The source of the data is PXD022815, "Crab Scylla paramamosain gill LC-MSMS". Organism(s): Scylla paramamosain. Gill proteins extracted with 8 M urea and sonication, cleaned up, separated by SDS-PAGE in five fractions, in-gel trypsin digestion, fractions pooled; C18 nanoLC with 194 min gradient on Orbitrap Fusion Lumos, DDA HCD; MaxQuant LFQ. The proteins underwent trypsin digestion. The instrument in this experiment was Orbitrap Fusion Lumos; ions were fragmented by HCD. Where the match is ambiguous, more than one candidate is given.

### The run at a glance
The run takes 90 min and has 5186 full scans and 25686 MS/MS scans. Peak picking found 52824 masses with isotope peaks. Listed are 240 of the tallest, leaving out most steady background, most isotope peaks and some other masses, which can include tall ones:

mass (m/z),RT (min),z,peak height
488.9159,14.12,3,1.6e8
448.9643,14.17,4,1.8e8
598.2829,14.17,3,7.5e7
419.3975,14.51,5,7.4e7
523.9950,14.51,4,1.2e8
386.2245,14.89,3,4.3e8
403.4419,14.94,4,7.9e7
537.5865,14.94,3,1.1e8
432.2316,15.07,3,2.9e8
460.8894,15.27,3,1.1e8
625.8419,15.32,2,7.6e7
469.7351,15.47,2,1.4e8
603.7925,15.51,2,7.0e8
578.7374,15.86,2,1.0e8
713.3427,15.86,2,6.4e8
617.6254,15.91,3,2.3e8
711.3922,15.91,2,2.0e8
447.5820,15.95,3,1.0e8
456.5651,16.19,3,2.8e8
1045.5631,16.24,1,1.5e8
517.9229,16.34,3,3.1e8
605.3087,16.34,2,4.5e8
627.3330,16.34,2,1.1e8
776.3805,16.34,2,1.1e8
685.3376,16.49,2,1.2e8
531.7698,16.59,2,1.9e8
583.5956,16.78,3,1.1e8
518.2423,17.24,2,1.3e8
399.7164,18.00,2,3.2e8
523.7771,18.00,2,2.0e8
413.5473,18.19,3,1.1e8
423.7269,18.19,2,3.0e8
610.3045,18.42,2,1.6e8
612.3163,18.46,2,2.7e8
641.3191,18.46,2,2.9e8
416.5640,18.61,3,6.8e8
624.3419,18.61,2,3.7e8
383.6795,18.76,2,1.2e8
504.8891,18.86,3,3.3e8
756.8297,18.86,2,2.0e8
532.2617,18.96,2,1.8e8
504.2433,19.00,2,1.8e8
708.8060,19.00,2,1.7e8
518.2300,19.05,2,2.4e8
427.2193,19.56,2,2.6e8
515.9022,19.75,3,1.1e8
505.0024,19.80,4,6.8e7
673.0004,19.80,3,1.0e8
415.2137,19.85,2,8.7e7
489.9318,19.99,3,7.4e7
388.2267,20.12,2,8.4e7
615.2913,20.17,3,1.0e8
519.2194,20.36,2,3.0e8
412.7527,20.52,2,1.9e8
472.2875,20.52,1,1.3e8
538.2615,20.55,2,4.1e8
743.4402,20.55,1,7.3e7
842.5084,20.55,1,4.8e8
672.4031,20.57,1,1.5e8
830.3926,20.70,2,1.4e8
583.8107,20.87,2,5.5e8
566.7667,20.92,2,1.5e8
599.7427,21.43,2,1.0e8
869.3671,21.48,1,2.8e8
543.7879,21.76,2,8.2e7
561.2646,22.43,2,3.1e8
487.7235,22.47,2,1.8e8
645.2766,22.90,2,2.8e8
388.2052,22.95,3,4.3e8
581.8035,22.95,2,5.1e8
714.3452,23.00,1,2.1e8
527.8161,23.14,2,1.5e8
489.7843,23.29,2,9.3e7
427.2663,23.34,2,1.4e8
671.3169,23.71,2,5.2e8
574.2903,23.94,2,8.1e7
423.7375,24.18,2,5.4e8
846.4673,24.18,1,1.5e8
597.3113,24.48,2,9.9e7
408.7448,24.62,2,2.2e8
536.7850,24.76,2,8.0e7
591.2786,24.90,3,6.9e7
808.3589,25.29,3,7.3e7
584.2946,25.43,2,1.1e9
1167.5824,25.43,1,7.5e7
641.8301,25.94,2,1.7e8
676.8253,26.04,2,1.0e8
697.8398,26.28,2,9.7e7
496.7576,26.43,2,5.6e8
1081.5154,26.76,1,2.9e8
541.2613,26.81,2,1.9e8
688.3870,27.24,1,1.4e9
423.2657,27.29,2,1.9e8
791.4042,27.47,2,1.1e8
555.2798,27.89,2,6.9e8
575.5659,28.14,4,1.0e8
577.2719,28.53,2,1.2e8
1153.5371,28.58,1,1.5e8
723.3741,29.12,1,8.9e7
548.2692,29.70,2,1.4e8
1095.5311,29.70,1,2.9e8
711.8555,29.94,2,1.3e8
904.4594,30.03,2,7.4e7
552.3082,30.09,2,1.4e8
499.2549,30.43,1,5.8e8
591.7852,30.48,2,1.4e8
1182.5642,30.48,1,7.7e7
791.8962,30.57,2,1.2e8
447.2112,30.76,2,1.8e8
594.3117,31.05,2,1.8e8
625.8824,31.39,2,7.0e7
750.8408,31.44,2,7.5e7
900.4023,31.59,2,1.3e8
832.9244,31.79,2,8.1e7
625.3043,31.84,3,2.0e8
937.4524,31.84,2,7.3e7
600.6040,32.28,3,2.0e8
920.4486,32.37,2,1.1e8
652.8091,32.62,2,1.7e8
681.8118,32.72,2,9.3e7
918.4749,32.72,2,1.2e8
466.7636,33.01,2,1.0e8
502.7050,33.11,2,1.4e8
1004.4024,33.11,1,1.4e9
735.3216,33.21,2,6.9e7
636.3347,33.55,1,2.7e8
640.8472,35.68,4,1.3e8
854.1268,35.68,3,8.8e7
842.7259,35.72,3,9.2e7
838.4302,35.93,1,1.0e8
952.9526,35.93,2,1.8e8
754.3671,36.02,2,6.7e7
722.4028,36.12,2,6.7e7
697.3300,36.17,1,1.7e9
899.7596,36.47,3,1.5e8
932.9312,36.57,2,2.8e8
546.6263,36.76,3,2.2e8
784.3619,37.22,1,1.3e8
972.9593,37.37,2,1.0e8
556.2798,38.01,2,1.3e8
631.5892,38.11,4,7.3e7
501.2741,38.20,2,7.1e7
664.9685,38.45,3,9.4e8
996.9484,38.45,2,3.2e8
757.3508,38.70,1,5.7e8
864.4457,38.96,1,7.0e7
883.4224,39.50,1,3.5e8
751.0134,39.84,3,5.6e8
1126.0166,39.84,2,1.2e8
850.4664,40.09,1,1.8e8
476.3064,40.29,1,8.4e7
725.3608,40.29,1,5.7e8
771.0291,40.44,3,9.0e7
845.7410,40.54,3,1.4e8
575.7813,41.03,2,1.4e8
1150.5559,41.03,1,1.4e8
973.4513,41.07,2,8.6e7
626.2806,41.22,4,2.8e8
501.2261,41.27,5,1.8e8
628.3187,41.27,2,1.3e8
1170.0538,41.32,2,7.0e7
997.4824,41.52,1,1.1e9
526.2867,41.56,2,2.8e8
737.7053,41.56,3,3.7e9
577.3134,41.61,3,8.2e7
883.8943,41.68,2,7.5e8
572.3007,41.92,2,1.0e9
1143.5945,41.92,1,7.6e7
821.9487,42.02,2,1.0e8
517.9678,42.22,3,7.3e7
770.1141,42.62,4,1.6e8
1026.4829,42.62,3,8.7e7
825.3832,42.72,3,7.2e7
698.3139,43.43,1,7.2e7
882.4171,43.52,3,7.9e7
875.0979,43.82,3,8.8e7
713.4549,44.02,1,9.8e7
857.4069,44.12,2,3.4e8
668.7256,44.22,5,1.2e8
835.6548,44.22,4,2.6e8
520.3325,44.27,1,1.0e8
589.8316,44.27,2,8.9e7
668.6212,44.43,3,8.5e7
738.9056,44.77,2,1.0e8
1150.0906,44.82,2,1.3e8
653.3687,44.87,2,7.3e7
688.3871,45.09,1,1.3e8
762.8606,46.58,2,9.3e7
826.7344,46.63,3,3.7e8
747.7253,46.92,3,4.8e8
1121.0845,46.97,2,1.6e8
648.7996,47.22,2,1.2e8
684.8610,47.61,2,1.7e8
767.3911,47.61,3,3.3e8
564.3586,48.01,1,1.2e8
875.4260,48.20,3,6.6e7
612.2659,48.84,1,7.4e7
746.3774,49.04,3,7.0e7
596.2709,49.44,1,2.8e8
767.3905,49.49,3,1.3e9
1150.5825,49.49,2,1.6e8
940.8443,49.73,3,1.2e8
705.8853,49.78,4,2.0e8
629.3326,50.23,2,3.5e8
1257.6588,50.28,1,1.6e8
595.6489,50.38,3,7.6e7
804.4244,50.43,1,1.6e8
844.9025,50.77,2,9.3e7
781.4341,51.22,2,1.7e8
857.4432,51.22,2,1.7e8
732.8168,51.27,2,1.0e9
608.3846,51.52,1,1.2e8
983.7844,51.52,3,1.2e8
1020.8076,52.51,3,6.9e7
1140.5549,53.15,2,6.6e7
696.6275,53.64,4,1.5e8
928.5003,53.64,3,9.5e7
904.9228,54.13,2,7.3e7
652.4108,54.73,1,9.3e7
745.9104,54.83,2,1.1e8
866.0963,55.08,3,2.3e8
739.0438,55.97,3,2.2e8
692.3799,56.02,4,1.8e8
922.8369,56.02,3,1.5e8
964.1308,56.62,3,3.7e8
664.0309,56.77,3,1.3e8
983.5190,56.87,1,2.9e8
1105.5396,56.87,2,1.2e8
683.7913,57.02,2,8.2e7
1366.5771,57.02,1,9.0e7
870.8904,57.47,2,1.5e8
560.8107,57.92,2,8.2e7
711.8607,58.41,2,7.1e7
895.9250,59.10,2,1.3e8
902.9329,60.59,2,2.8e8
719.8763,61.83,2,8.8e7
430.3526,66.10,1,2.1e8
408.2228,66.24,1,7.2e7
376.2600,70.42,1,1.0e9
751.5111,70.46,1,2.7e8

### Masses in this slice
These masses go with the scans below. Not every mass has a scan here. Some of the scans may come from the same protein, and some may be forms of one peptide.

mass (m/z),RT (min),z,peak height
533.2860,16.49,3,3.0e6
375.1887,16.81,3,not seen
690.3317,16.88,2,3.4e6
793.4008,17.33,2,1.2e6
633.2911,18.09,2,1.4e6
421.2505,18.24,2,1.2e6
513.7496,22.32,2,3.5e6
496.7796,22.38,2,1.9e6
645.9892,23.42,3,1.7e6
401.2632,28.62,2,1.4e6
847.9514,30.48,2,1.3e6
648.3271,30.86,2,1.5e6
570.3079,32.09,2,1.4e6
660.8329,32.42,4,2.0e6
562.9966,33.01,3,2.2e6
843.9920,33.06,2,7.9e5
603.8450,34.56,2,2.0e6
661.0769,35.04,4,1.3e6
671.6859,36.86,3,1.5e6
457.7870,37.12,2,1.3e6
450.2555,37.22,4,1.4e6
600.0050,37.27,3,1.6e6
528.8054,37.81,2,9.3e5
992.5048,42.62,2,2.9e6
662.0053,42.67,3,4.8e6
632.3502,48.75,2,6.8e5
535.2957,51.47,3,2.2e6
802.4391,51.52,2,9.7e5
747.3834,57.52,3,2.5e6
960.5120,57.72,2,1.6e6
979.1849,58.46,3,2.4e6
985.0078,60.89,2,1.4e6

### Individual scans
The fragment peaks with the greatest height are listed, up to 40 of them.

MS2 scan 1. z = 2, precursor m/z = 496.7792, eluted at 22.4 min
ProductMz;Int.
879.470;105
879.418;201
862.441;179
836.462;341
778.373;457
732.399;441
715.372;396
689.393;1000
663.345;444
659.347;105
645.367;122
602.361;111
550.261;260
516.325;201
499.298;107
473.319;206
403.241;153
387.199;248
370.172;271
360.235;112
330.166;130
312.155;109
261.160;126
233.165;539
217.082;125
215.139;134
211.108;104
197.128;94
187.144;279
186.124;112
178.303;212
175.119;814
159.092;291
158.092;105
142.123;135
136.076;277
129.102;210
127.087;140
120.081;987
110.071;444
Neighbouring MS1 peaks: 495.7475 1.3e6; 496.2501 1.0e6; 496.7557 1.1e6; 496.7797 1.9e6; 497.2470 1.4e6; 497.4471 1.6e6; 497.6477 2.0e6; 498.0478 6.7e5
Peak assignments: 175.119: y1; 403.241: y3; 516.325: y4; 645.367: y5; 732.399: y6; 879.470: y7; 261.160: b2; 158.092: y1-NH3; 499.298: y4-NH3; 715.372: y6-NH3; 862.441: y7-NH3; 233.165: a2; 312.155: internal SEI-H2O; 330.166: internal SEI; 120.081: Imm-F
Candidates, best first:
- IFSEIGK(+43.01)R	85%
- something unlisted	15%
Protein: Catalase (O3P69_008712, D0EVW7)

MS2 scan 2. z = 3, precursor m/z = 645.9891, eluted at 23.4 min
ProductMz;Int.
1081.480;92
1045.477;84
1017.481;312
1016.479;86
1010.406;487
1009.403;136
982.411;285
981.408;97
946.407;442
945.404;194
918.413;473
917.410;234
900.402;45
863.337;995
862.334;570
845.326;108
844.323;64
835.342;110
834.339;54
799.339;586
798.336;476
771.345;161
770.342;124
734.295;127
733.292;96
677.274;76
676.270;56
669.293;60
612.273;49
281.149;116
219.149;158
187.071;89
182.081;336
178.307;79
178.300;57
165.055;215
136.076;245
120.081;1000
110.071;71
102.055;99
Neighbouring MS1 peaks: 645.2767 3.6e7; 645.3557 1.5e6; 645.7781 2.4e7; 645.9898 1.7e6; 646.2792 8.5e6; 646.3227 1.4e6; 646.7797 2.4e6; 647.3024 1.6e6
Peak assignments: no assignments
Candidates, best first: no reliable match

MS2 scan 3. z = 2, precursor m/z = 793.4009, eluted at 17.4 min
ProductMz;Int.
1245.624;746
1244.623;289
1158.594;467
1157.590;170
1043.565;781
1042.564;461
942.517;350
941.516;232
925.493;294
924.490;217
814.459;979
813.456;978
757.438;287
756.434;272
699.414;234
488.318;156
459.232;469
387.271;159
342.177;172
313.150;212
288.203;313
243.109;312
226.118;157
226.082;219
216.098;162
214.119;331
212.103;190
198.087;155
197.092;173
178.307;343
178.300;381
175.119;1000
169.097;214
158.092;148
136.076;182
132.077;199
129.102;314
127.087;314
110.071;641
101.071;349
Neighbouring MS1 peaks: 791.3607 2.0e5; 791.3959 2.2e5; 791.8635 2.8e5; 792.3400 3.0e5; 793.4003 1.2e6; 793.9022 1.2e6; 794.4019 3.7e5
Peak assignments: 175.119: y1; 288.203: y2; 387.271: y3; 488.318: y4; 699.414: y6; 756.434: y7; 813.456: y8; 941.516: y9; 1042.564: y10; 1157.590: y11; 1244.623: y12; 214.119: b2; 342.177: b3; 158.092: y1-NH3; 924.490: y9-NH3; 197.092: b2-NH3; 212.103: internal GGP; 243.109: internal QGG; 313.150: internal PNT; 101.071: Imm-Q; 814.459: y8 isotope
Candidates, best first:
- VNQSDTQGGPNTVLR	99%
Protein: RRM domain-containing protein (O3P69_020050, A0AAW0TKU6)

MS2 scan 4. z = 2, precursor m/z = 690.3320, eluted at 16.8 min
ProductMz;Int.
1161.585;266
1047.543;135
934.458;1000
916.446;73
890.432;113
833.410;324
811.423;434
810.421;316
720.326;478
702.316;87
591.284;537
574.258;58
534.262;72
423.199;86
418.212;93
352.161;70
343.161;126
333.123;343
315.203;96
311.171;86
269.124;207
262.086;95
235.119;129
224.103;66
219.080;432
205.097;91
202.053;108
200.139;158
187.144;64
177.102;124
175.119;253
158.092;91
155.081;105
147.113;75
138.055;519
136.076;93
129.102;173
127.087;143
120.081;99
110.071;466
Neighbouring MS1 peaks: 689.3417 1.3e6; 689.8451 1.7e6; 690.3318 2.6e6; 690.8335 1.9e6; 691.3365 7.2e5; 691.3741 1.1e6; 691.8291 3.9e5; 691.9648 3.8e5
Peak assignments: 175.119: y1; 534.262: y6; 591.284: y7; 720.326: y8; 833.410: y9; 934.458: y10; 1047.543: y11; 1161.585: y12; 219.080: b2; 333.123: b3; 158.092: y1-NH3; 574.258: y7-NH3; 702.316: y8-H2O; 916.446: y10-H2O; 155.081: b2-CH4SO; 269.124: b3-CH4SO; 262.086: internal M(+15.99)N
Candidates, best first:
- AM(+15.99)NITIEGGASSGR	99%
Protein: RRM domain-containing protein (O3P69_005389, A0AAW0UC70)

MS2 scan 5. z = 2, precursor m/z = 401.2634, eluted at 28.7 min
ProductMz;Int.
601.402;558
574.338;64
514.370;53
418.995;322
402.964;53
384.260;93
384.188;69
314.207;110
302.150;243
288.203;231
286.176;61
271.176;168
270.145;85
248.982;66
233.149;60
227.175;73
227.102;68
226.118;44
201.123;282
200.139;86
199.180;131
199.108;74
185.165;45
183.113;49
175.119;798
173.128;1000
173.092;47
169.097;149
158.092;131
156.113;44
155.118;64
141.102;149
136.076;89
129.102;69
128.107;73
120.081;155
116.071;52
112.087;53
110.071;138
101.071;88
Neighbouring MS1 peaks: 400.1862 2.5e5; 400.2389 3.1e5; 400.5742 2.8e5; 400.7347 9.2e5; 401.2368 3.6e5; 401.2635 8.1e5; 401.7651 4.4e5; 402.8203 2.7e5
Peak assignments: 175.119: y1; 288.203: y2; 514.370: y4; 601.402: y5; 201.123: b2; 158.092: y1-NH3; 271.176: y2-NH3; 384.260: y3-NH3; 183.113: b2-H2O; 270.145: b3-H2O; 173.128: a2; 199.180: internal IL-CO; 227.175: internal IL; 314.207: internal SIL; 112.087: Imm-R-NH3
Candidates, best first:
- TVSILLR	85%
- ISSLLLR	5%
Protein: T-complex protein 1 subunit delta (O3P69_003901, A0AAW0UE47)

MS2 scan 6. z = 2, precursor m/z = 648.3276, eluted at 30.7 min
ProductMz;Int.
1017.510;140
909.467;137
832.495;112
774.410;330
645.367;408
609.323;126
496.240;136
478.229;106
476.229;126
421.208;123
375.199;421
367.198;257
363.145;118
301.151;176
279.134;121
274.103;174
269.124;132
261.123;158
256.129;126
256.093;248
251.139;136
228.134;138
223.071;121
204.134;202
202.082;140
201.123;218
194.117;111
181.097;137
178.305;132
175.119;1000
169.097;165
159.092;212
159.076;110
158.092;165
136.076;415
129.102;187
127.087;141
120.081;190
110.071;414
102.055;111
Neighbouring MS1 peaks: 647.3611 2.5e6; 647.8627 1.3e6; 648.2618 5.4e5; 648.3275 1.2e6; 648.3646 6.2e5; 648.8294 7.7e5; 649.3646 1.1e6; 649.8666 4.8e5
Peak assignments: 204.134: y2; 367.198: y3; 496.240: y4; 609.323: y5; 909.467: y8; 159.076: b2; 274.103: b3; 129.102: y1-H2O; 478.229: y4-H2O; 256.093: b3-H2O; 301.151: internal SNV; 102.055: Imm-E; 136.076: Imm-Y
Candidates, best first:
- ASDISNVIEYGK	99%
Protein: beta-N-acetylhexosaminidase (O3P69_016133, A0AAW0SHX7)

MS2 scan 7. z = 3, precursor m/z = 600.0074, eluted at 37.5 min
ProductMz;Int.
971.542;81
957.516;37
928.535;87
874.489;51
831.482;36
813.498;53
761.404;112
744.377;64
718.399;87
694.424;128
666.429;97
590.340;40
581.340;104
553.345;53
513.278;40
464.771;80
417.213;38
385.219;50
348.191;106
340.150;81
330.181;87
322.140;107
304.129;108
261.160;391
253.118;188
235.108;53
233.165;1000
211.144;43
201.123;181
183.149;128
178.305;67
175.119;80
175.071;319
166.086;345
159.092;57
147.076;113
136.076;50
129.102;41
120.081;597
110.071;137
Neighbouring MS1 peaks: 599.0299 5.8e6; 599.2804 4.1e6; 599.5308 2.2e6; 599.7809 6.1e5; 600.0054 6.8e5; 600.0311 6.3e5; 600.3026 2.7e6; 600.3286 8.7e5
Peak assignments: 513.278: y4; 957.516: y8; 385.219: b3; 581.340: b5; 694.424: b6; 129.102: y1-H2O; 553.345: a5; 666.429: a6; 110.071: Imm-H; 120.081: Imm-F
Candidates, best first:
- IRDPVLFPSFIHTQK	65%
- something unlisted	35%
Protein: Catalase (O3P69_008712, D0EVW7), if the peptide is right

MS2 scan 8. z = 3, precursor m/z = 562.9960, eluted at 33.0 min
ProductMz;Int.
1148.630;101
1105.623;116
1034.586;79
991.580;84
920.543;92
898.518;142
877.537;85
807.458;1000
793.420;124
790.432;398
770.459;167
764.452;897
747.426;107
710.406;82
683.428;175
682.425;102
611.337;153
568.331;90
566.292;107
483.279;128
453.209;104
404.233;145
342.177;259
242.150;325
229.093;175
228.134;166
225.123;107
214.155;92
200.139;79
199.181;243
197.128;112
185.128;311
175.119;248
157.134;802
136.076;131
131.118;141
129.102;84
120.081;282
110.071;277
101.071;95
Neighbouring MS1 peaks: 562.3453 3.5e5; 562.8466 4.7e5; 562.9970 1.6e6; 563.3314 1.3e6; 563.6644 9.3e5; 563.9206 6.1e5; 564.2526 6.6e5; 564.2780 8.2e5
Peak assignments: 175.119: y1; 483.279: y3; 611.337: y4; 710.406: y5; 807.458: y6; 404.233: y6 2+; 920.543: y7; 1034.586: y8; 1148.630: y9; 185.128: b2; 790.432: y6-NH3; 157.134: a2; 197.128: internal PV; 200.139: internal LN-CO; 214.155: internal LQ-CO; 228.134: internal LN; 229.093: internal NN; 242.150: internal LQ; 342.177: internal LNN; 101.071: Imm-Q; 110.071: Imm-H
Candidates, best first:
- AILQLNNLPVQHK(+43.01)R	90%
Protein: Sxl-2 (O3P69_018040, A0A6M4APN6)

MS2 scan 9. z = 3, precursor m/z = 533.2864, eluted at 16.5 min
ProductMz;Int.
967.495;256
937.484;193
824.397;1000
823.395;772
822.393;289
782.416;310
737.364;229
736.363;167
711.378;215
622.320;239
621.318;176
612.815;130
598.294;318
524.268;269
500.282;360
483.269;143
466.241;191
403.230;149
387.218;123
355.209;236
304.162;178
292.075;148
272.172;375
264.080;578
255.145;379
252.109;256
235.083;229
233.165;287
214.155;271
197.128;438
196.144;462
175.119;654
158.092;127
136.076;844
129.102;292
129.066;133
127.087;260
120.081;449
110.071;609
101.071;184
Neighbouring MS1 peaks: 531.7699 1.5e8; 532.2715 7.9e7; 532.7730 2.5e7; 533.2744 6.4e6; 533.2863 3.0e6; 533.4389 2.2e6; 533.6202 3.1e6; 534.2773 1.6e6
Peak assignments: 355.209: y3; 483.269: y4; 598.294: y5; 711.378: y6; 782.416: y7; 967.495: y9; 622.320: b11 2+; 129.102: y1-H2O; 466.241: y4-NH3; 233.165: a2; 101.071: Imm-Q; 110.071: Imm-H; 120.081: Imm-F
Candidates, best first:
- IFK(+43.01)AQGQALDQHAK	60%
- (+43.01)-IFKAQGQALDQHAK	30%
- something unlisted	10%
Protein: Malate dehydrogenase (O3P69_013232, A0AAW0TZ56)

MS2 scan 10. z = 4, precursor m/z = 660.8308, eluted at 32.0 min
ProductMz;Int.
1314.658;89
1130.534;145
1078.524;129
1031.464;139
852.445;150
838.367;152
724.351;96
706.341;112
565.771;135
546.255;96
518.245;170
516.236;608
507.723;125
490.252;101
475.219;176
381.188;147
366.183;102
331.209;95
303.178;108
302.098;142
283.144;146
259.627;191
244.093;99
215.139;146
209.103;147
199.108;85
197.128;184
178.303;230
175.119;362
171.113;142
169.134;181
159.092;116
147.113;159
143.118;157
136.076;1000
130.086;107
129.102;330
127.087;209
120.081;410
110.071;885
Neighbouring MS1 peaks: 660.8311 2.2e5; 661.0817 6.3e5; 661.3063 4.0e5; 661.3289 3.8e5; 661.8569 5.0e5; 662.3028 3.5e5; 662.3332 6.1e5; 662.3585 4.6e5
Peak assignments: 147.113: y1; 724.351: y6; 852.445: y7; 1314.658: y11; 209.103: b2; 381.188: b4; 518.245: b5; 259.627: b5 2+; 366.183: b7 2+; 1031.464: b10; 516.236: b10 2+; 1130.534: b11; 565.771: b11 2+; 129.102: y1-H2O; 130.086: y1-NH3; 706.341: y6-H2O; 507.723: b10-NH3 2+; 490.252: a5; 169.134: internal VP-CO; 197.128: internal VP; 244.093: internal QD; 302.098: internal DDA; 475.219: internal PVYD; 546.255: internal PVYDA; 110.071: Imm-H; 136.076: Imm-Y
Candidates, best first:
- HATAHVNGQDVPVYDAIKDDAYLK	90%
Protein: Malate dehydrogenase (O3P69_013232, A0AAW0TZ56)

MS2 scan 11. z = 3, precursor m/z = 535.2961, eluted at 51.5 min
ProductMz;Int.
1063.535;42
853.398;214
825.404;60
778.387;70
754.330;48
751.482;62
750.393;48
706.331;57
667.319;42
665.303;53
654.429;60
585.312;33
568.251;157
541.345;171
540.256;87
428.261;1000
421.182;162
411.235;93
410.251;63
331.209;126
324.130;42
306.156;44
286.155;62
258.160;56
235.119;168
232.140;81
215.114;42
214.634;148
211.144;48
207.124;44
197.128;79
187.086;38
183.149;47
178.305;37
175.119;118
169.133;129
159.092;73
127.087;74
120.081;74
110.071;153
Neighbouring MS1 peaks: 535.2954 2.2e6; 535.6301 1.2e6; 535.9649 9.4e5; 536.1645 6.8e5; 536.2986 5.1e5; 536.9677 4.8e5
Peak assignments: 175.119: y1; 232.140: y2; 331.209: y3; 428.261: y4; 214.634: y4 2+; 541.345: y5; 654.429: y6; 751.482: y7; 286.155: b2; 706.331: b6; 853.398: b7; 1063.535: b9; 215.114: y2-NH3; 410.251: y4-H2O; 411.235: y4-NH3; 258.160: a2; 825.404: a7; 169.133: internal PV-CO; 183.149: internal PL-CO; 197.128: internal PV; 207.124: internal PH-CO; 211.144: internal PL; 235.119: internal PH; 306.156: internal PHA; 324.130: internal HAD; 421.182: internal PHAD; 568.251: internal PHADF; 665.303: internal PHADFP; 110.071: Imm-H; 120.081: Imm-F; 159.092: Imm-W
Candidates, best first:
- VWPHADFPLIPVGR	99%
Protein: Catalase (O3P69_008712, D0EVW7)

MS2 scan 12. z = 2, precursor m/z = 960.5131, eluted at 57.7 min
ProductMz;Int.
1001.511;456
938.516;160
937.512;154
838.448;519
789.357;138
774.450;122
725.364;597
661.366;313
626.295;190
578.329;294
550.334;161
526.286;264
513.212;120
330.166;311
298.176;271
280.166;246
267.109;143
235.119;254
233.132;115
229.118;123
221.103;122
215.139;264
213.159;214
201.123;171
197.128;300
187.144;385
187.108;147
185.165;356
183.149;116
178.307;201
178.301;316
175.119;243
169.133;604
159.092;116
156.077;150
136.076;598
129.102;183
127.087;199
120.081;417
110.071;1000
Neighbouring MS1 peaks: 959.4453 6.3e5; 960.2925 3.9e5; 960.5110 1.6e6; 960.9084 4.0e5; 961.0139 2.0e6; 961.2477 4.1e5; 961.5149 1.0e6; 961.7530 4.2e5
Peak assignments: 213.159: b2; 578.329: b5; 725.364: b6; 838.448: b7; 1001.511: b8; 661.366: b6-CH4SO; 774.450: b7-CH4SO; 937.512: b8-CH4SO; 185.165: a2; 550.334: a5; 280.166: internal PVT-H2O; 298.176: internal PVT; 330.166: internal TLD; 513.212: internal VEHM(+15.99); 526.286: internal PVTLD; 110.071: Imm-H; 136.076: Imm-Y; 938.516: b8-CH4SO isotope
Candidates, best first:
- VIVEHM(+15.99)IYPVTLDVLY	65%
- something unlisted	35%
Protein: RRM domain-containing protein (O3P69_020050, A0AAW0TKU6), if the peptide is right

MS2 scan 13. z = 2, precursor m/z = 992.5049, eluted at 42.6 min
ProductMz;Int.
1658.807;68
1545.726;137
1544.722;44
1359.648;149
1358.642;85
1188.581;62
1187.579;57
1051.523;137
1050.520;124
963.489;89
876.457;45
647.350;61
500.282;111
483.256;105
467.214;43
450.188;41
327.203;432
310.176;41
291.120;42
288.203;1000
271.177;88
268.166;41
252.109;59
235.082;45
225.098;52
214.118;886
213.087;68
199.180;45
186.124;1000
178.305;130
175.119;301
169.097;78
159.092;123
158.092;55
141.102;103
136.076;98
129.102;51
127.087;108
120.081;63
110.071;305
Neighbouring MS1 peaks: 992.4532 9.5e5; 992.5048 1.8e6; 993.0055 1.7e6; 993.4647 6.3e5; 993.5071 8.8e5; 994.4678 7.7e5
Peak assignments: 175.119: y1; 288.203: y2; 500.282: y4; 647.350: y5; 876.457: y7; 963.489: y8; 1050.520: y9; 1187.579: y10; 1358.642: y12; 1544.722: y13; 214.118: b2; 327.203: b3; 158.092: y1-NH3; 271.177: y2-NH3; 483.256: y4-NH3; 310.176: b3-NH3; 186.124: a2; 213.087: internal PD; 225.098: internal HS; 252.109: internal NH; 110.071: Imm-H; 120.081: Imm-F; 159.092: Imm-W; 1051.523: y9 isotope; 1188.581: y10 isotope
Candidates, best first:
- NVIIWGNHSSTQFPDLR	99%
Protein: Malate dehydrogenase (O3P69_013232, A0AAW0TZ56)

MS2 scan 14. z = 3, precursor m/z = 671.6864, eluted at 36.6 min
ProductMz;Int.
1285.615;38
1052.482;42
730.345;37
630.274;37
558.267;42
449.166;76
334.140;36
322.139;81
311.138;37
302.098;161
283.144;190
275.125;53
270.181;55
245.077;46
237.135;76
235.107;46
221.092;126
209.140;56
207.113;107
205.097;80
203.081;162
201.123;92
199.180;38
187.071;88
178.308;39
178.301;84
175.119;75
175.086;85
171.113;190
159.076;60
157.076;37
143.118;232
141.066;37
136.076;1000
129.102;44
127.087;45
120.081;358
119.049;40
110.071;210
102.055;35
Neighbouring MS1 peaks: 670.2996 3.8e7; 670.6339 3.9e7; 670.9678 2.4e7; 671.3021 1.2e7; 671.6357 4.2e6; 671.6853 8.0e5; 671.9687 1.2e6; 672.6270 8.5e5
Peak assignments: 175.119: y1; 1285.615: y13; 171.113: b2; 270.181: b3; 143.118: a2; 102.055: Imm-E; 110.071: Imm-H
Candidates, best first:
- GLVVVLM(+15.99)GSASDATHAEAIR	60%
- something unlisted	40%
Protein: PurE domain-containing protein (O3P69_013799, A0AAW0SQZ4), if the peptide is right

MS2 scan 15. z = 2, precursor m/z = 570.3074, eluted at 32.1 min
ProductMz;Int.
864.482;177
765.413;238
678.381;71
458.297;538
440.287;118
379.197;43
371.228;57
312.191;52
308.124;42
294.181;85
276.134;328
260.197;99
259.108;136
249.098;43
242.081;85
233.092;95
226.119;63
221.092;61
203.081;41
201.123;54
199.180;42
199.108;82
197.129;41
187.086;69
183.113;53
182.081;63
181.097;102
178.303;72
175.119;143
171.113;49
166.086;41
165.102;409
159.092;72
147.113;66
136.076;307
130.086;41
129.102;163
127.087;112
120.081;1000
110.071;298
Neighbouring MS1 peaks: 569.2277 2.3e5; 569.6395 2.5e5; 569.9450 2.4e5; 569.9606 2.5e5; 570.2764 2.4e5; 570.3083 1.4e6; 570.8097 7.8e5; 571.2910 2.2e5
Peak assignments: 147.113: y1; 260.197: y2; 458.297: y4; 678.381: y6; 765.413: y7; 864.482: y8; 276.134: b2; 129.102: y1-H2O; 130.086: y1-NH3; 440.287: y4-H2O; 259.108: b2-NH3; 171.113: internal PT-CO; 181.097: internal PT-H2O; 199.108: internal PT; 221.092: internal GY; 294.181: internal PTL-H2O; 308.124: internal SGY; 312.191: internal PTL; 120.081: Imm-F; 136.076: Imm-Y
Candidates, best first:
- FQVSGYPTLK	99%
Protein: Protein disulfide-isomerase (O3P69_001860, A0AAW0V432)

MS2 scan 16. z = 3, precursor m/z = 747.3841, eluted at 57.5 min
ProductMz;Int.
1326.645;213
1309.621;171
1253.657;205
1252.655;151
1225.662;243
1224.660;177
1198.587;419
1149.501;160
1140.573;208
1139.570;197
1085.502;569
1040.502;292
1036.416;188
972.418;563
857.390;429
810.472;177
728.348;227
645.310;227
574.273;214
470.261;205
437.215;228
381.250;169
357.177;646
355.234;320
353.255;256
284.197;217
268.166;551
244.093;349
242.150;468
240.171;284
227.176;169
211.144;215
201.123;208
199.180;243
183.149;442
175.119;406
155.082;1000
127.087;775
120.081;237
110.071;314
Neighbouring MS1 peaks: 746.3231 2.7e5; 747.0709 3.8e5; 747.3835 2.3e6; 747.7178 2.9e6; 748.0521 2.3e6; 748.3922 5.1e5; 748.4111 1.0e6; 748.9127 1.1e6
Peak assignments: 175.119: y1; 437.215: y3; 574.273: y4; 645.310: y5; 1036.416: y8; 1149.501: y9; 155.082: b2; 268.166: b3; 381.250: b4; 728.348: y6-CH4SO; 857.390: y7-CH4SO; 972.418: y8-CH4SO; 1085.502: y9-CH4SO; 1198.587: y10-CH4SO; 1326.645: y11-CH4SO; 127.087: a2; 240.171: a3; 353.255: a4; 355.234: internal LLQ; 357.177: internal LQD; 470.261: internal LLQD; 110.071: Imm-H; 120.081: Imm-F
Candidates, best first:
- GPILLQDIQLLDEM(+15.99)AHFDR	99%
Protein: Catalase (O3P69_008712, D0EVW7)

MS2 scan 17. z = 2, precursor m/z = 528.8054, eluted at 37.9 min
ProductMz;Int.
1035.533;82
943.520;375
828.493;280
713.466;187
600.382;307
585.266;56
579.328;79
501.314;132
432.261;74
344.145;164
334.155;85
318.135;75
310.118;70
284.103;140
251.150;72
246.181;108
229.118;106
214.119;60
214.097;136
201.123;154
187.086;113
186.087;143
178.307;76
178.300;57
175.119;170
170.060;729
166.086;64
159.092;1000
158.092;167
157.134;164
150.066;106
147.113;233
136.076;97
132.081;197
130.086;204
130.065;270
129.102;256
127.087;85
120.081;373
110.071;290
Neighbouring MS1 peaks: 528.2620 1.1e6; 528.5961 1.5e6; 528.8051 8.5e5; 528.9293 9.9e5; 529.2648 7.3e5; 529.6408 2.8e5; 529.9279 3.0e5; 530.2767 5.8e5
Peak assignments: 175.119: y1; 501.314: y4; 600.382: y5; 713.466: y6; 828.493: y7; 943.520: y8; 229.118: b2; 344.145: b3; 158.092: y1-NH3; 201.123: a2
Candidates, best first:
- IDDIVNVIR	99%
Protein: T-complex protein 1 subunit delta (O3P69_003901, A0AAW0UE47)

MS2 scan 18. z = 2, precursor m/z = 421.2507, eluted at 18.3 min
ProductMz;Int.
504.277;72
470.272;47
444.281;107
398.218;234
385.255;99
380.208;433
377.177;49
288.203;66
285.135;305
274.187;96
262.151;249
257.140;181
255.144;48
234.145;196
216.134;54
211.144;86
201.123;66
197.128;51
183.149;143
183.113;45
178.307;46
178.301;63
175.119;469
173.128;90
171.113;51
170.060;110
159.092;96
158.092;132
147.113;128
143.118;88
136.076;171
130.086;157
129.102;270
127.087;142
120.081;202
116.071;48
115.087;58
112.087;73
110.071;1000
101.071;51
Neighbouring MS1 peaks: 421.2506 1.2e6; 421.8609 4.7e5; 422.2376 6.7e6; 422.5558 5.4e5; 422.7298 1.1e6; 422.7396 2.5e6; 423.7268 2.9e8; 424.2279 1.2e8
Peak assignments: 147.113: y1; 234.145: y2; 444.281: y4; 285.135: b2; 398.218: b3; 129.102: y1-H2O; 130.086: y1-NH3; 216.134: y2-H2O; 380.208: b3-H2O; 257.140: a2; 173.128: internal IS-CO; 183.113: internal IS-H2O; 183.149: internal LP-CO; 201.123: internal IS; 211.144: internal LP; 110.071: Imm-H; 120.081: Imm-F
Candidates, best first:
- HFLPISK	90%
Protein: beta-N-acetylhexosaminidase (O3P69_016133, A0AAW0SHX7)

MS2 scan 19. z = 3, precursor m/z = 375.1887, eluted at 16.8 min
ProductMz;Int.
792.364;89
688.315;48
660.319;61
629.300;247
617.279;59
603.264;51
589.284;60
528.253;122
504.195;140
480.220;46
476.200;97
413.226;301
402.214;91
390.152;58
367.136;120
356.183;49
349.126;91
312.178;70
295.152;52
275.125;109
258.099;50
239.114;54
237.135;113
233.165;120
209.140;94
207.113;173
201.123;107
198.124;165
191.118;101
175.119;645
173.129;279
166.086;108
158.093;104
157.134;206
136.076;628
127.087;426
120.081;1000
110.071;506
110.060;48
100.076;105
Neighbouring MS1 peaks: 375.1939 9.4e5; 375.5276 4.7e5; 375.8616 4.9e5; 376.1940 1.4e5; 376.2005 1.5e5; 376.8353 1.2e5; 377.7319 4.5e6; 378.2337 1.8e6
Peak assignments: 175.119: y1; 312.178: y2; 413.226: y3; 528.253: y4; 629.300: y5; 792.364: y6; 158.093: y1-NH3; 295.152: y2-NH3; 233.165: a2; 239.114: internal TH; 110.071: Imm-H; 120.081: Imm-F; 136.076: Imm-Y
Candidates, best first:
- LFAYTDTHR	99%
Protein: Catalase (O3P69_008712, D0EVW7)

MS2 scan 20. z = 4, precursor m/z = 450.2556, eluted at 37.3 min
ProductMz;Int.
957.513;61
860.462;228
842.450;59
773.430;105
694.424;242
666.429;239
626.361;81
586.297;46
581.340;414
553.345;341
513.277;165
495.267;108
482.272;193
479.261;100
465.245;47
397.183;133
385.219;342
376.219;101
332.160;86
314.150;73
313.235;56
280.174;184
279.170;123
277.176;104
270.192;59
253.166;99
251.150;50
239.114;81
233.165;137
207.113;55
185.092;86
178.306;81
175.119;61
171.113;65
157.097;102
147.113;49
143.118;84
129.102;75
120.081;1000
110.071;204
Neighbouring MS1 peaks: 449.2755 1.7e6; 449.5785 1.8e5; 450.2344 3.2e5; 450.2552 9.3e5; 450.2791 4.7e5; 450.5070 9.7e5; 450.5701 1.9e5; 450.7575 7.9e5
Peak assignments: 147.113: y1; 376.219: y3; 513.277: y4; 626.361: y5; 773.430: y6; 860.462: y7; 957.513: y8; 479.261: y8 2+; 270.192: b2; 385.219: b3; 482.272: b4; 581.340: b5; 694.424: b6; 129.102: y1-H2O; 495.267: y4-H2O; 842.450: y7-H2O; 253.166: b2-NH3; 465.245: b4-NH3; 553.345: a5; 666.429: a6; 157.097: internal PS-CO; 185.092: internal PS; 239.114: internal HT; 251.150: internal IH; 314.150: internal FPS-H2O; 332.160: internal FPS; 110.071: Imm-H; 120.081: Imm-F
Candidates, best first:
- IRDPVLFPSFIHTQK	99%
Protein: Catalase (O3P69_008712, D0EVW7)

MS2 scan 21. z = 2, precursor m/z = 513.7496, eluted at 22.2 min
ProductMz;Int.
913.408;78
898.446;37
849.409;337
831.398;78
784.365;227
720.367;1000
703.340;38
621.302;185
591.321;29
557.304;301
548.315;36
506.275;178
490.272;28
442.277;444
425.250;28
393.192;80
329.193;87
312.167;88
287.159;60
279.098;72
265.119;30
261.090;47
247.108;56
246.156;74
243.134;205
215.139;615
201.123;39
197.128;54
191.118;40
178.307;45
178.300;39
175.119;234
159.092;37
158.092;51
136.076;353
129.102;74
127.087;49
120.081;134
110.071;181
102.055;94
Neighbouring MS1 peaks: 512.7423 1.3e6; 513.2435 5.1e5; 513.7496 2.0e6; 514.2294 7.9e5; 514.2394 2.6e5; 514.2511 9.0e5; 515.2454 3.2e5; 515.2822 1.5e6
Peak assignments: 175.119: y1; 246.156: y2; 393.192: y3; 506.275: y4; 621.302: y5; 784.365: y6; 913.408: y7; 243.134: b2; 158.092: y1-NH3; 329.193: y3-CH4SO; 442.277: y4-CH4SO; 557.304: y5-CH4SO; 720.367: y6-CH4SO; 849.409: y7-CH4SO; 215.139: a2; 102.055: Imm-E; 136.076: Imm-Y
Candidates, best first:
- LEYDIM(+15.99)AR	99%
Protein: PurE domain-containing protein (O3P69_013799, A0AAW0SQZ4)

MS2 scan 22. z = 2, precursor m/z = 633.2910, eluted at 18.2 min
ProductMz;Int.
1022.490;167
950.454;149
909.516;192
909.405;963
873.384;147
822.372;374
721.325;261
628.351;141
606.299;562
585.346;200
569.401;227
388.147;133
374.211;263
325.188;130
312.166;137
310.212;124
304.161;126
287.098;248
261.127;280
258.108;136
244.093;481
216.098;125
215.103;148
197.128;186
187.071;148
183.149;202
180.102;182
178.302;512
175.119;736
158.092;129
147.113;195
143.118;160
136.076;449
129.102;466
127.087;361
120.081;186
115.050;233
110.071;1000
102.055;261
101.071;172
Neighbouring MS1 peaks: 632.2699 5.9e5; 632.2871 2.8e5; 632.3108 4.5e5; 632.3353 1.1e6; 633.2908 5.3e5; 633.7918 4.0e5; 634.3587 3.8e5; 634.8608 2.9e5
Peak assignments: 175.119: y1; 606.299: y5; 721.325: y6; 822.372: y7; 909.405: y8; 1022.490: y9; 115.050: b2; 244.093: b3; 158.092: y1-NH3; 312.166: y3-NH3; 216.098: a3; 187.071: internal GE; 102.055: Imm-E; 136.076: Imm-Y
Candidates, best first:
- GGELSTDYNGPR	99%
Protein: Protein disulfide-isomerase (O3P69_001860, A0AAW0V432)

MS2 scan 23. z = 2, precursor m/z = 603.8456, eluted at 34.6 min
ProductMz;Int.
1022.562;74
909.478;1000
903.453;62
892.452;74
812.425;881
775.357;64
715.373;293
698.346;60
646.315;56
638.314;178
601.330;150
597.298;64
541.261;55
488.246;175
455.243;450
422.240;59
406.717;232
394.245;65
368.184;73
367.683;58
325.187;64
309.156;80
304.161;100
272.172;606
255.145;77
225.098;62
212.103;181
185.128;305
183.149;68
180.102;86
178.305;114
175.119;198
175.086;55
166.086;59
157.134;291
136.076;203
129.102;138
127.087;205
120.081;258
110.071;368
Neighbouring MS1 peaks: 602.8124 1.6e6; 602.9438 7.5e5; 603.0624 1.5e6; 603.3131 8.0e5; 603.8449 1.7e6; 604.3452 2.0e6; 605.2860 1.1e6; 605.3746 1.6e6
Peak assignments: 175.119: y1; 272.172: y2; 488.246: y4; 601.330: y5; 715.373: y6; 812.425: y7; 406.717: y7 2+; 909.478: y8; 455.243: y8 2+; 1022.562: y9; 185.128: b2; 255.145: y2-NH3; 698.346: y6-NH3; 892.452: y8-NH3; 157.134: a2; 212.103: internal PN; 309.156: internal PPN; 325.187: internal PNI; 422.240: internal LPPN; 541.261: internal PNISE; 638.314: internal PPNISE
Candidates, best first:
- ALLPPNISEPR	99%
Protein: carbonyl reductase (NADPH) (O3P69_012113, A0AAW0TEV2)

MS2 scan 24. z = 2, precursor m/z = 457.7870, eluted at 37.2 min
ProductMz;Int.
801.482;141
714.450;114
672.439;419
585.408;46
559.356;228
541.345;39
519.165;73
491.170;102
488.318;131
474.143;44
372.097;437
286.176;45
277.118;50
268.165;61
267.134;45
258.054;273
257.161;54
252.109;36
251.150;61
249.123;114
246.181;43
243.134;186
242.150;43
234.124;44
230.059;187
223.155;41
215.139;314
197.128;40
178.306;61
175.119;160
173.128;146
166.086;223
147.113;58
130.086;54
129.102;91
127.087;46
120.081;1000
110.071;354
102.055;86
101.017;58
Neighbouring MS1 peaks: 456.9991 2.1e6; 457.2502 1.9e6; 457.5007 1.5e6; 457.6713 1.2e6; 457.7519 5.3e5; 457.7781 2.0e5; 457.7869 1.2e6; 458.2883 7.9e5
Peak assignments: 175.119: y1; 488.318: y4; 559.356: y5; 672.439: y6; 801.482: y7; 243.134: b2; 257.161: y2-NH3; 541.345: y5-H2O; 215.139: a2; 268.165: internal LAT-H2O; 286.176: internal LAT; 102.055: Imm-E
Candidates, best first:
- LELATLVR	99%
Protein: Proteasome subunit alpha type (O3P69_016570, A0AAW0SXV0)

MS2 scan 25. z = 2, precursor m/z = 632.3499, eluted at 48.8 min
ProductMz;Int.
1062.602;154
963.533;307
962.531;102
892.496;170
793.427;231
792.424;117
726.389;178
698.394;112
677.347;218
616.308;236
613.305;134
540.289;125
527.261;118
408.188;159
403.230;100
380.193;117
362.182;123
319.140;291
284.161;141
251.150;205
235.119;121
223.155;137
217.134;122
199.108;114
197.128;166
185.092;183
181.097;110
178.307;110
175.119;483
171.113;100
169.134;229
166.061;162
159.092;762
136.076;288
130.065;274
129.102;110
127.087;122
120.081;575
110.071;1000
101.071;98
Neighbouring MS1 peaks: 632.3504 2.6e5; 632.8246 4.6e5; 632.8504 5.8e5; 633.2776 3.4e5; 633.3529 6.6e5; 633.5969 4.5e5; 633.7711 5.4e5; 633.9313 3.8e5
Peak assignments: 175.119: y1; 792.424: y6; 962.531: y8; 185.092: b2-H2O; 284.161: b3-H2O; 120.081: Imm-F
Candidates, best first:
- TTVAVFEVLER	90%
Protein: PurE domain-containing protein (O3P69_013799, A0AAW0SQZ4)

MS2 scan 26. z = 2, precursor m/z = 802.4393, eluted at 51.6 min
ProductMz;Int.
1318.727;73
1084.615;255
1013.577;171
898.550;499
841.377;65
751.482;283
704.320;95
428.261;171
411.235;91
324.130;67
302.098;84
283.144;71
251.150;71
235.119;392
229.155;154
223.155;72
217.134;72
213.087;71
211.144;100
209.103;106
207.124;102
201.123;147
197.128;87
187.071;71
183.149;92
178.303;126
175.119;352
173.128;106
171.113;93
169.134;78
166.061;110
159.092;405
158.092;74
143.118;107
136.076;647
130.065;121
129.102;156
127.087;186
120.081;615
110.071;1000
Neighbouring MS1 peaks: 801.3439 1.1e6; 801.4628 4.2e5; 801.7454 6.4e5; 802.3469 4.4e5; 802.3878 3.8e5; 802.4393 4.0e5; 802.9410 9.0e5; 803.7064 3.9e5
Same neutral mass as scan 11, in a different charge state and at about the same time. Recurring here: scan 11's y1, y4 and y7.
Peak assignments: 175.119: y1; 428.261: y4; 751.482: y7; 898.550: y8; 1013.577: y9; 1084.615: y10; 1318.727: y12; 158.092: y1-NH3; 411.235: y4-NH3; 169.134: internal PV-CO; 183.149: internal PL-CO; 187.071: internal AD; 197.128: internal PV; 207.124: internal PH-CO; 209.103: internal HA; 211.144: internal PL; 235.119: internal PH; 324.130: internal HAD; 110.071: Imm-H; 120.081: Imm-F; 159.092: Imm-W
Candidates, best first:
- VWPHADFPLIPVGR	99%
Protein: Catalase (O3P69_008712, D0EVW7)

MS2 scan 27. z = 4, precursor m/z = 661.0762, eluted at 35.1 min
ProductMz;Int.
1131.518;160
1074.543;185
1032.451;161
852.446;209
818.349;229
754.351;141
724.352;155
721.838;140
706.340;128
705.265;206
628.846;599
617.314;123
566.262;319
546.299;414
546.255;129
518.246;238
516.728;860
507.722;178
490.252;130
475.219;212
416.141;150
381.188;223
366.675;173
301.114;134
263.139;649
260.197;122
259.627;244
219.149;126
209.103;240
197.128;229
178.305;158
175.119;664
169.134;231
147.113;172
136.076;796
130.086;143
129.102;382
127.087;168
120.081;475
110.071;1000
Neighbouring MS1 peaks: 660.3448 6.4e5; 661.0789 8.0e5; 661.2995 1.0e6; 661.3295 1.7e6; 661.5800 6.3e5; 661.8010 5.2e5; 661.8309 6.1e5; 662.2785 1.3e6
Relative to scan 10, the neutral mass is about 0.98 Da heavier. Shared peaks include that scan's b2, b4, b5, b5 2+, y1, y6 and y7. Shifted by that mass, divided by the ion's charge: scan 10's b7 2+ to 366.675, b10 to 1032.451, b10 2+ to 516.728, b11 to 1131.518, b11 2+ to 566.262.
Peak assignments: 147.113: y1; 260.197: y2; 724.352: y6; 852.446: y7; 209.103: b2; 381.188: b4; 518.246: b5; 259.627: b5 2+; 617.314: b6; 366.675: b7 2+; 1032.451: b10; 516.728: b10 2+; 1131.518: b11; 566.262: b11 2+; 129.102: y1-H2O; 130.086: y1-NH3; 706.340: y6-H2O; 507.722: b10-H2O 2+; 490.252: a5; 169.134: internal VP-CO; 197.128: internal VP; 263.139: internal VY; 301.114: internal N(+0.98)GQ; 416.141: internal N(+0.98)GQD; 475.219: internal PVYD; 546.255: internal PVYDA; 110.071: Imm-H; 136.076: Imm-Y
Candidates, best first:
- HATAHVN(+0.98)GQDVPVYDAIKDDAYLK	85%
- something unlisted	15%
Protein: Malate dehydrogenase (O3P69_013232, A0AAW0TZ56)

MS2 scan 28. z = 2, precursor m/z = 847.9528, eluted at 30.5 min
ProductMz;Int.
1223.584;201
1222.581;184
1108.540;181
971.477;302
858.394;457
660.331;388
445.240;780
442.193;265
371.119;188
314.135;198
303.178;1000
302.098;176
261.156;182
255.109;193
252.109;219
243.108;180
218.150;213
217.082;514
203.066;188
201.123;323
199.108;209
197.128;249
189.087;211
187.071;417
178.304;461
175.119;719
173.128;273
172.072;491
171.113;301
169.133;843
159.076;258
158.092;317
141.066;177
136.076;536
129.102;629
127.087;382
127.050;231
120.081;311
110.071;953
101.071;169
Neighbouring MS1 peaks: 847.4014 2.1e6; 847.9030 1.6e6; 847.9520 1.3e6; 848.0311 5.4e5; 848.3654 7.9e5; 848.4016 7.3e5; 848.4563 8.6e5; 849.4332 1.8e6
Peak assignments: 218.150: y2; 217.082: b2; 314.135: b3; 129.102: y1-H2O; 201.123: y2-NH3; 189.087: a2; 101.071: Imm-Q
Candidates, best first:
- SEPVPTQDGPVTVAVAK	60%
- something unlisted	40%
Protein: Protein disulfide-isomerase (O3P69_001860, A0AAW0V432), if the peptide is right

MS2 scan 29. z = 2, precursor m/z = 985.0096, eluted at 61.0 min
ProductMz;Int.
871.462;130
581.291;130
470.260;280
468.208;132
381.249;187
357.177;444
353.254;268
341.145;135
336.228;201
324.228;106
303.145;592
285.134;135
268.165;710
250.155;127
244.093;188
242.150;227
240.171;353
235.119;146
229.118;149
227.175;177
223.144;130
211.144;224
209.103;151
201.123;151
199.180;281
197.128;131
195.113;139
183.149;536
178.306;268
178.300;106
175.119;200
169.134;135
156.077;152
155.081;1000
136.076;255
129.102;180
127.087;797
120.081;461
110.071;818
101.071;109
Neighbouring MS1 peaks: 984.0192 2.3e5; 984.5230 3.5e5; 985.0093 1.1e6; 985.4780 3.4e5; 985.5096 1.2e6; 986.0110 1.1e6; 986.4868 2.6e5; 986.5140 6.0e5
Peak assignments: 303.145: y2; 155.081: b2; 268.165: b3; 381.249: b4; 285.134: y2-H2O; 250.155: b3-H2O; 127.087: a2; 240.171: a3; 353.254: a4; 183.149: internal PI-CO; 199.180: internal IL-CO; 201.123: internal DI-CO; 209.103: internal AH; 211.144: internal PI; 227.175: internal IL; 229.118: internal DI; 242.150: internal LQ; 244.093: internal QD; 324.228: internal PIL; 357.177: internal LQD; 470.260: internal LLQD; 101.071: Imm-Q; 110.071: Imm-H; 120.081: Imm-F
Candidates, best first:
- GPILLQDIQLLDEM(+15.99)AHF	25%
- something unlisted	75%
Protein: Catalase (O3P69_008712, D0EVW7), if the peptide is right

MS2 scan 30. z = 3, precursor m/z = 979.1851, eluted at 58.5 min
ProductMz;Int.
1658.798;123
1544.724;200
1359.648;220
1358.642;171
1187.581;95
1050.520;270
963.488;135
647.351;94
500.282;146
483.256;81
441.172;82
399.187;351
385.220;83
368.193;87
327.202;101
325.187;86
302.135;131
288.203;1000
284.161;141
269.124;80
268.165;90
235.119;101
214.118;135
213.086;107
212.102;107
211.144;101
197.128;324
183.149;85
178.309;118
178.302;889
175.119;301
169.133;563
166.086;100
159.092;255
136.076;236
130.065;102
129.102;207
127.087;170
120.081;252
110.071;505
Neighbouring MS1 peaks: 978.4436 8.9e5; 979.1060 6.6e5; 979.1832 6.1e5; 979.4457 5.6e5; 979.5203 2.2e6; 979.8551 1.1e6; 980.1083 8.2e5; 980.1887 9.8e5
Peak assignments: 175.119: y1; 288.203: y2; 500.282: y4; 647.351: y5; 963.488: y8; 1050.520: y9; 1187.581: y10; 1358.642: y12; 1544.724: y13; 214.118: b2; 327.202: b3; 385.220: y3-H2O; 483.256: y4-NH3; 129.102: a1; 169.133: internal PV-CO; 183.149: internal IP-CO; 197.128: internal PV; 211.144: internal IP; 213.086: internal PD; 268.165: internal GIP; 284.161: internal PVS; 302.135: internal VSD; 399.187: internal PVSD; 110.071: Imm-H; 120.081: Imm-F; 159.092: Imm-W; 1359.648: y12 isotope
Candidates, best first:
- (+43.01)-LGIPVSDVKNVIIWGNHSSTQFPDLR	40%
- something unlisted	60%
Protein: Malate dehydrogenase (O3P69_013232, A0AAW0TZ56), if the peptide is right

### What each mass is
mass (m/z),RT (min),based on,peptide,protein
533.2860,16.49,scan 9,IFK(+43.01)AQGQALDQHAK (site uncertain),Malate dehydrogenase (A0AAW0TZ56)
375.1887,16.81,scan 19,LFAYTDTHR,Catalase (D0EVW7)
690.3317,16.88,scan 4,AM(+15.99)NITIEGGASSGR,RRM domain-containing protein (A0AAW0UC70)
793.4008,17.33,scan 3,VNQSDTQGGPNTVLR,RRM domain-containing protein (A0AAW0TKU6)
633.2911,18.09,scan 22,GGELSTDYNGPR,Protein disulfide-isomerase (A0AAW0V432)
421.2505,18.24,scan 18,HFLPISK,beta-N-acetylhexosaminidase (A0AAW0SHX7)
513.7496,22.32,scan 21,LEYDIM(+15.99)AR,PurE domain-containing protein (A0AAW0SQZ4)
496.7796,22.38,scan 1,IFSEIGK(+43.01)R,Catalase (D0EVW7)
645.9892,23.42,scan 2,unlabelled,-
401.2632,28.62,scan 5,TVSILLR,T-complex protein 1 subunit delta (A0AAW0UE47)
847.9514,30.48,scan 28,SEPVPTQDGPVTVAVAK (uncertain),"Protein disulfide-isomerase (A0AAW0V432), if the peptide is right"
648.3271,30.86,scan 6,ASDISNVIEYGK,beta-N-acetylhexosaminidase (A0AAW0SHX7)
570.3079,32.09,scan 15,FQVSGYPTLK,Protein disulfide-isomerase (A0AAW0V432)
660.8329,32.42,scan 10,HATAHVNGQDVPVYDAIKDDAYLK,Malate dehydrogenase (A0AAW0TZ56)
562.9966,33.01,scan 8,AILQLNNLPVQHK(+43.01)R,Sxl-2 (A0A6M4APN6)
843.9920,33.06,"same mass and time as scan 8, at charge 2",AILQLNNLPVQHK(+43.01)R,Sxl-2 (A0A6M4APN6)
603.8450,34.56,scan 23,ALLPPNISEPR,carbonyl reductase (NADPH) (A0AAW0TEV2)
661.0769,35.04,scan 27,HATAHVN(+0.98)GQDVPVYDAIKDDAYLK,Malate dehydrogenase (A0AAW0TZ56)
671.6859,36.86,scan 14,GLVVVLM(+15.99)GSASDATHAEAIR (uncertain),"PurE domain-containing protein (A0AAW0SQZ4), if the peptide is right"
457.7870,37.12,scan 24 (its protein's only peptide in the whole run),LELATLVR,Proteasome subunit alpha type (A0AAW0SXV0) (rests on one peptide)
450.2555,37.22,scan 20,IRDPVLFPSFIHTQK,Catalase (D0EVW7)
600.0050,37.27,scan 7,IRDPVLFPSFIHTQK (uncertain),"Catalase (D0EVW7), if the peptide is right"
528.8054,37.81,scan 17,IDDIVNVIR,T-complex protein 1 subunit delta (A0AAW0UE47)
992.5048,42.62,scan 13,NVIIWGNHSSTQFPDLR,Malate dehydrogenase (A0AAW0TZ56)
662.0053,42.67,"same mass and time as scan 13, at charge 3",NVIIWGNHSSTQFPDLR,Malate dehydrogenase (A0AAW0TZ56)
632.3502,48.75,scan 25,TTVAVFEVLER,PurE domain-containing protein (A0AAW0SQZ4)
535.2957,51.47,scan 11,VWPHADFPLIPVGR,Catalase (D0EVW7)
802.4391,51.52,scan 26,VWPHADFPLIPVGR,Catalase (D0EVW7)
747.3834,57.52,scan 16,GPILLQDIQLLDEM(+15.99)AHFDR,Catalase (D0EVW7)
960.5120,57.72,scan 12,VIVEHM(+15.99)IYPVTLDVLY (uncertain),"RRM domain-containing protein (A0AAW0TKU6), if the peptide is right"
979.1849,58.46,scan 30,(+43.01)-LGIPVSDVKNVIIWGNHSSTQFPDLR (only a guess),"Malate dehydrogenase (A0AAW0TZ56), if the peptide is right"
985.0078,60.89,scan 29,GPILLQDIQLLDEM(+15.99)AHF (only a guess),"Catalase (D0EVW7), if the peptide is right"

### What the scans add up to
- Scans 1, 11, 16, 19, 20 and 26: 5 peptides of Catalase (O3P69_008712, D0EVW7). These scans cover residues 44-62, 95-102, 151-165, 298-311 and 351-359 of its 517 residues. Scans 7 and 29 may belong here too.
- Scans 5 and 17: 2 peptides of T-complex protein 1 subunit delta (O3P69_003901, A0AAW0UE47). These scans cover residues 379-385 and 526-534 of its 534 residues.
- Scans 6 and 18: 2 peptides of beta-N-acetylhexosaminidase (O3P69_016133, A0AAW0SHX7). These scans cover residues 181-187 and 237-248 of its 533 residues.
- Scans 9, 10, 13 and 27: 3 peptides of Malate dehydrogenase (O3P69_013232, A0AAW0TZ56). These scans cover residues 108-121 and 180-220 of its 332 residues. Scan 30 may belong here too.
- Scans 15 and 22: 2 peptides of Protein disulfide-isomerase (O3P69_001860, A0AAW0V432). These scans cover residues 91-100 and 104-115 of its 483 residues. Scan 28 may belong here too.
- Scans 21 and 25: 2 peptides of PurE domain-containing protein (O3P69_013799, A0AAW0SQZ4). These scans cover residues 129-147 of its 393 residues. Scan 14 may belong here too.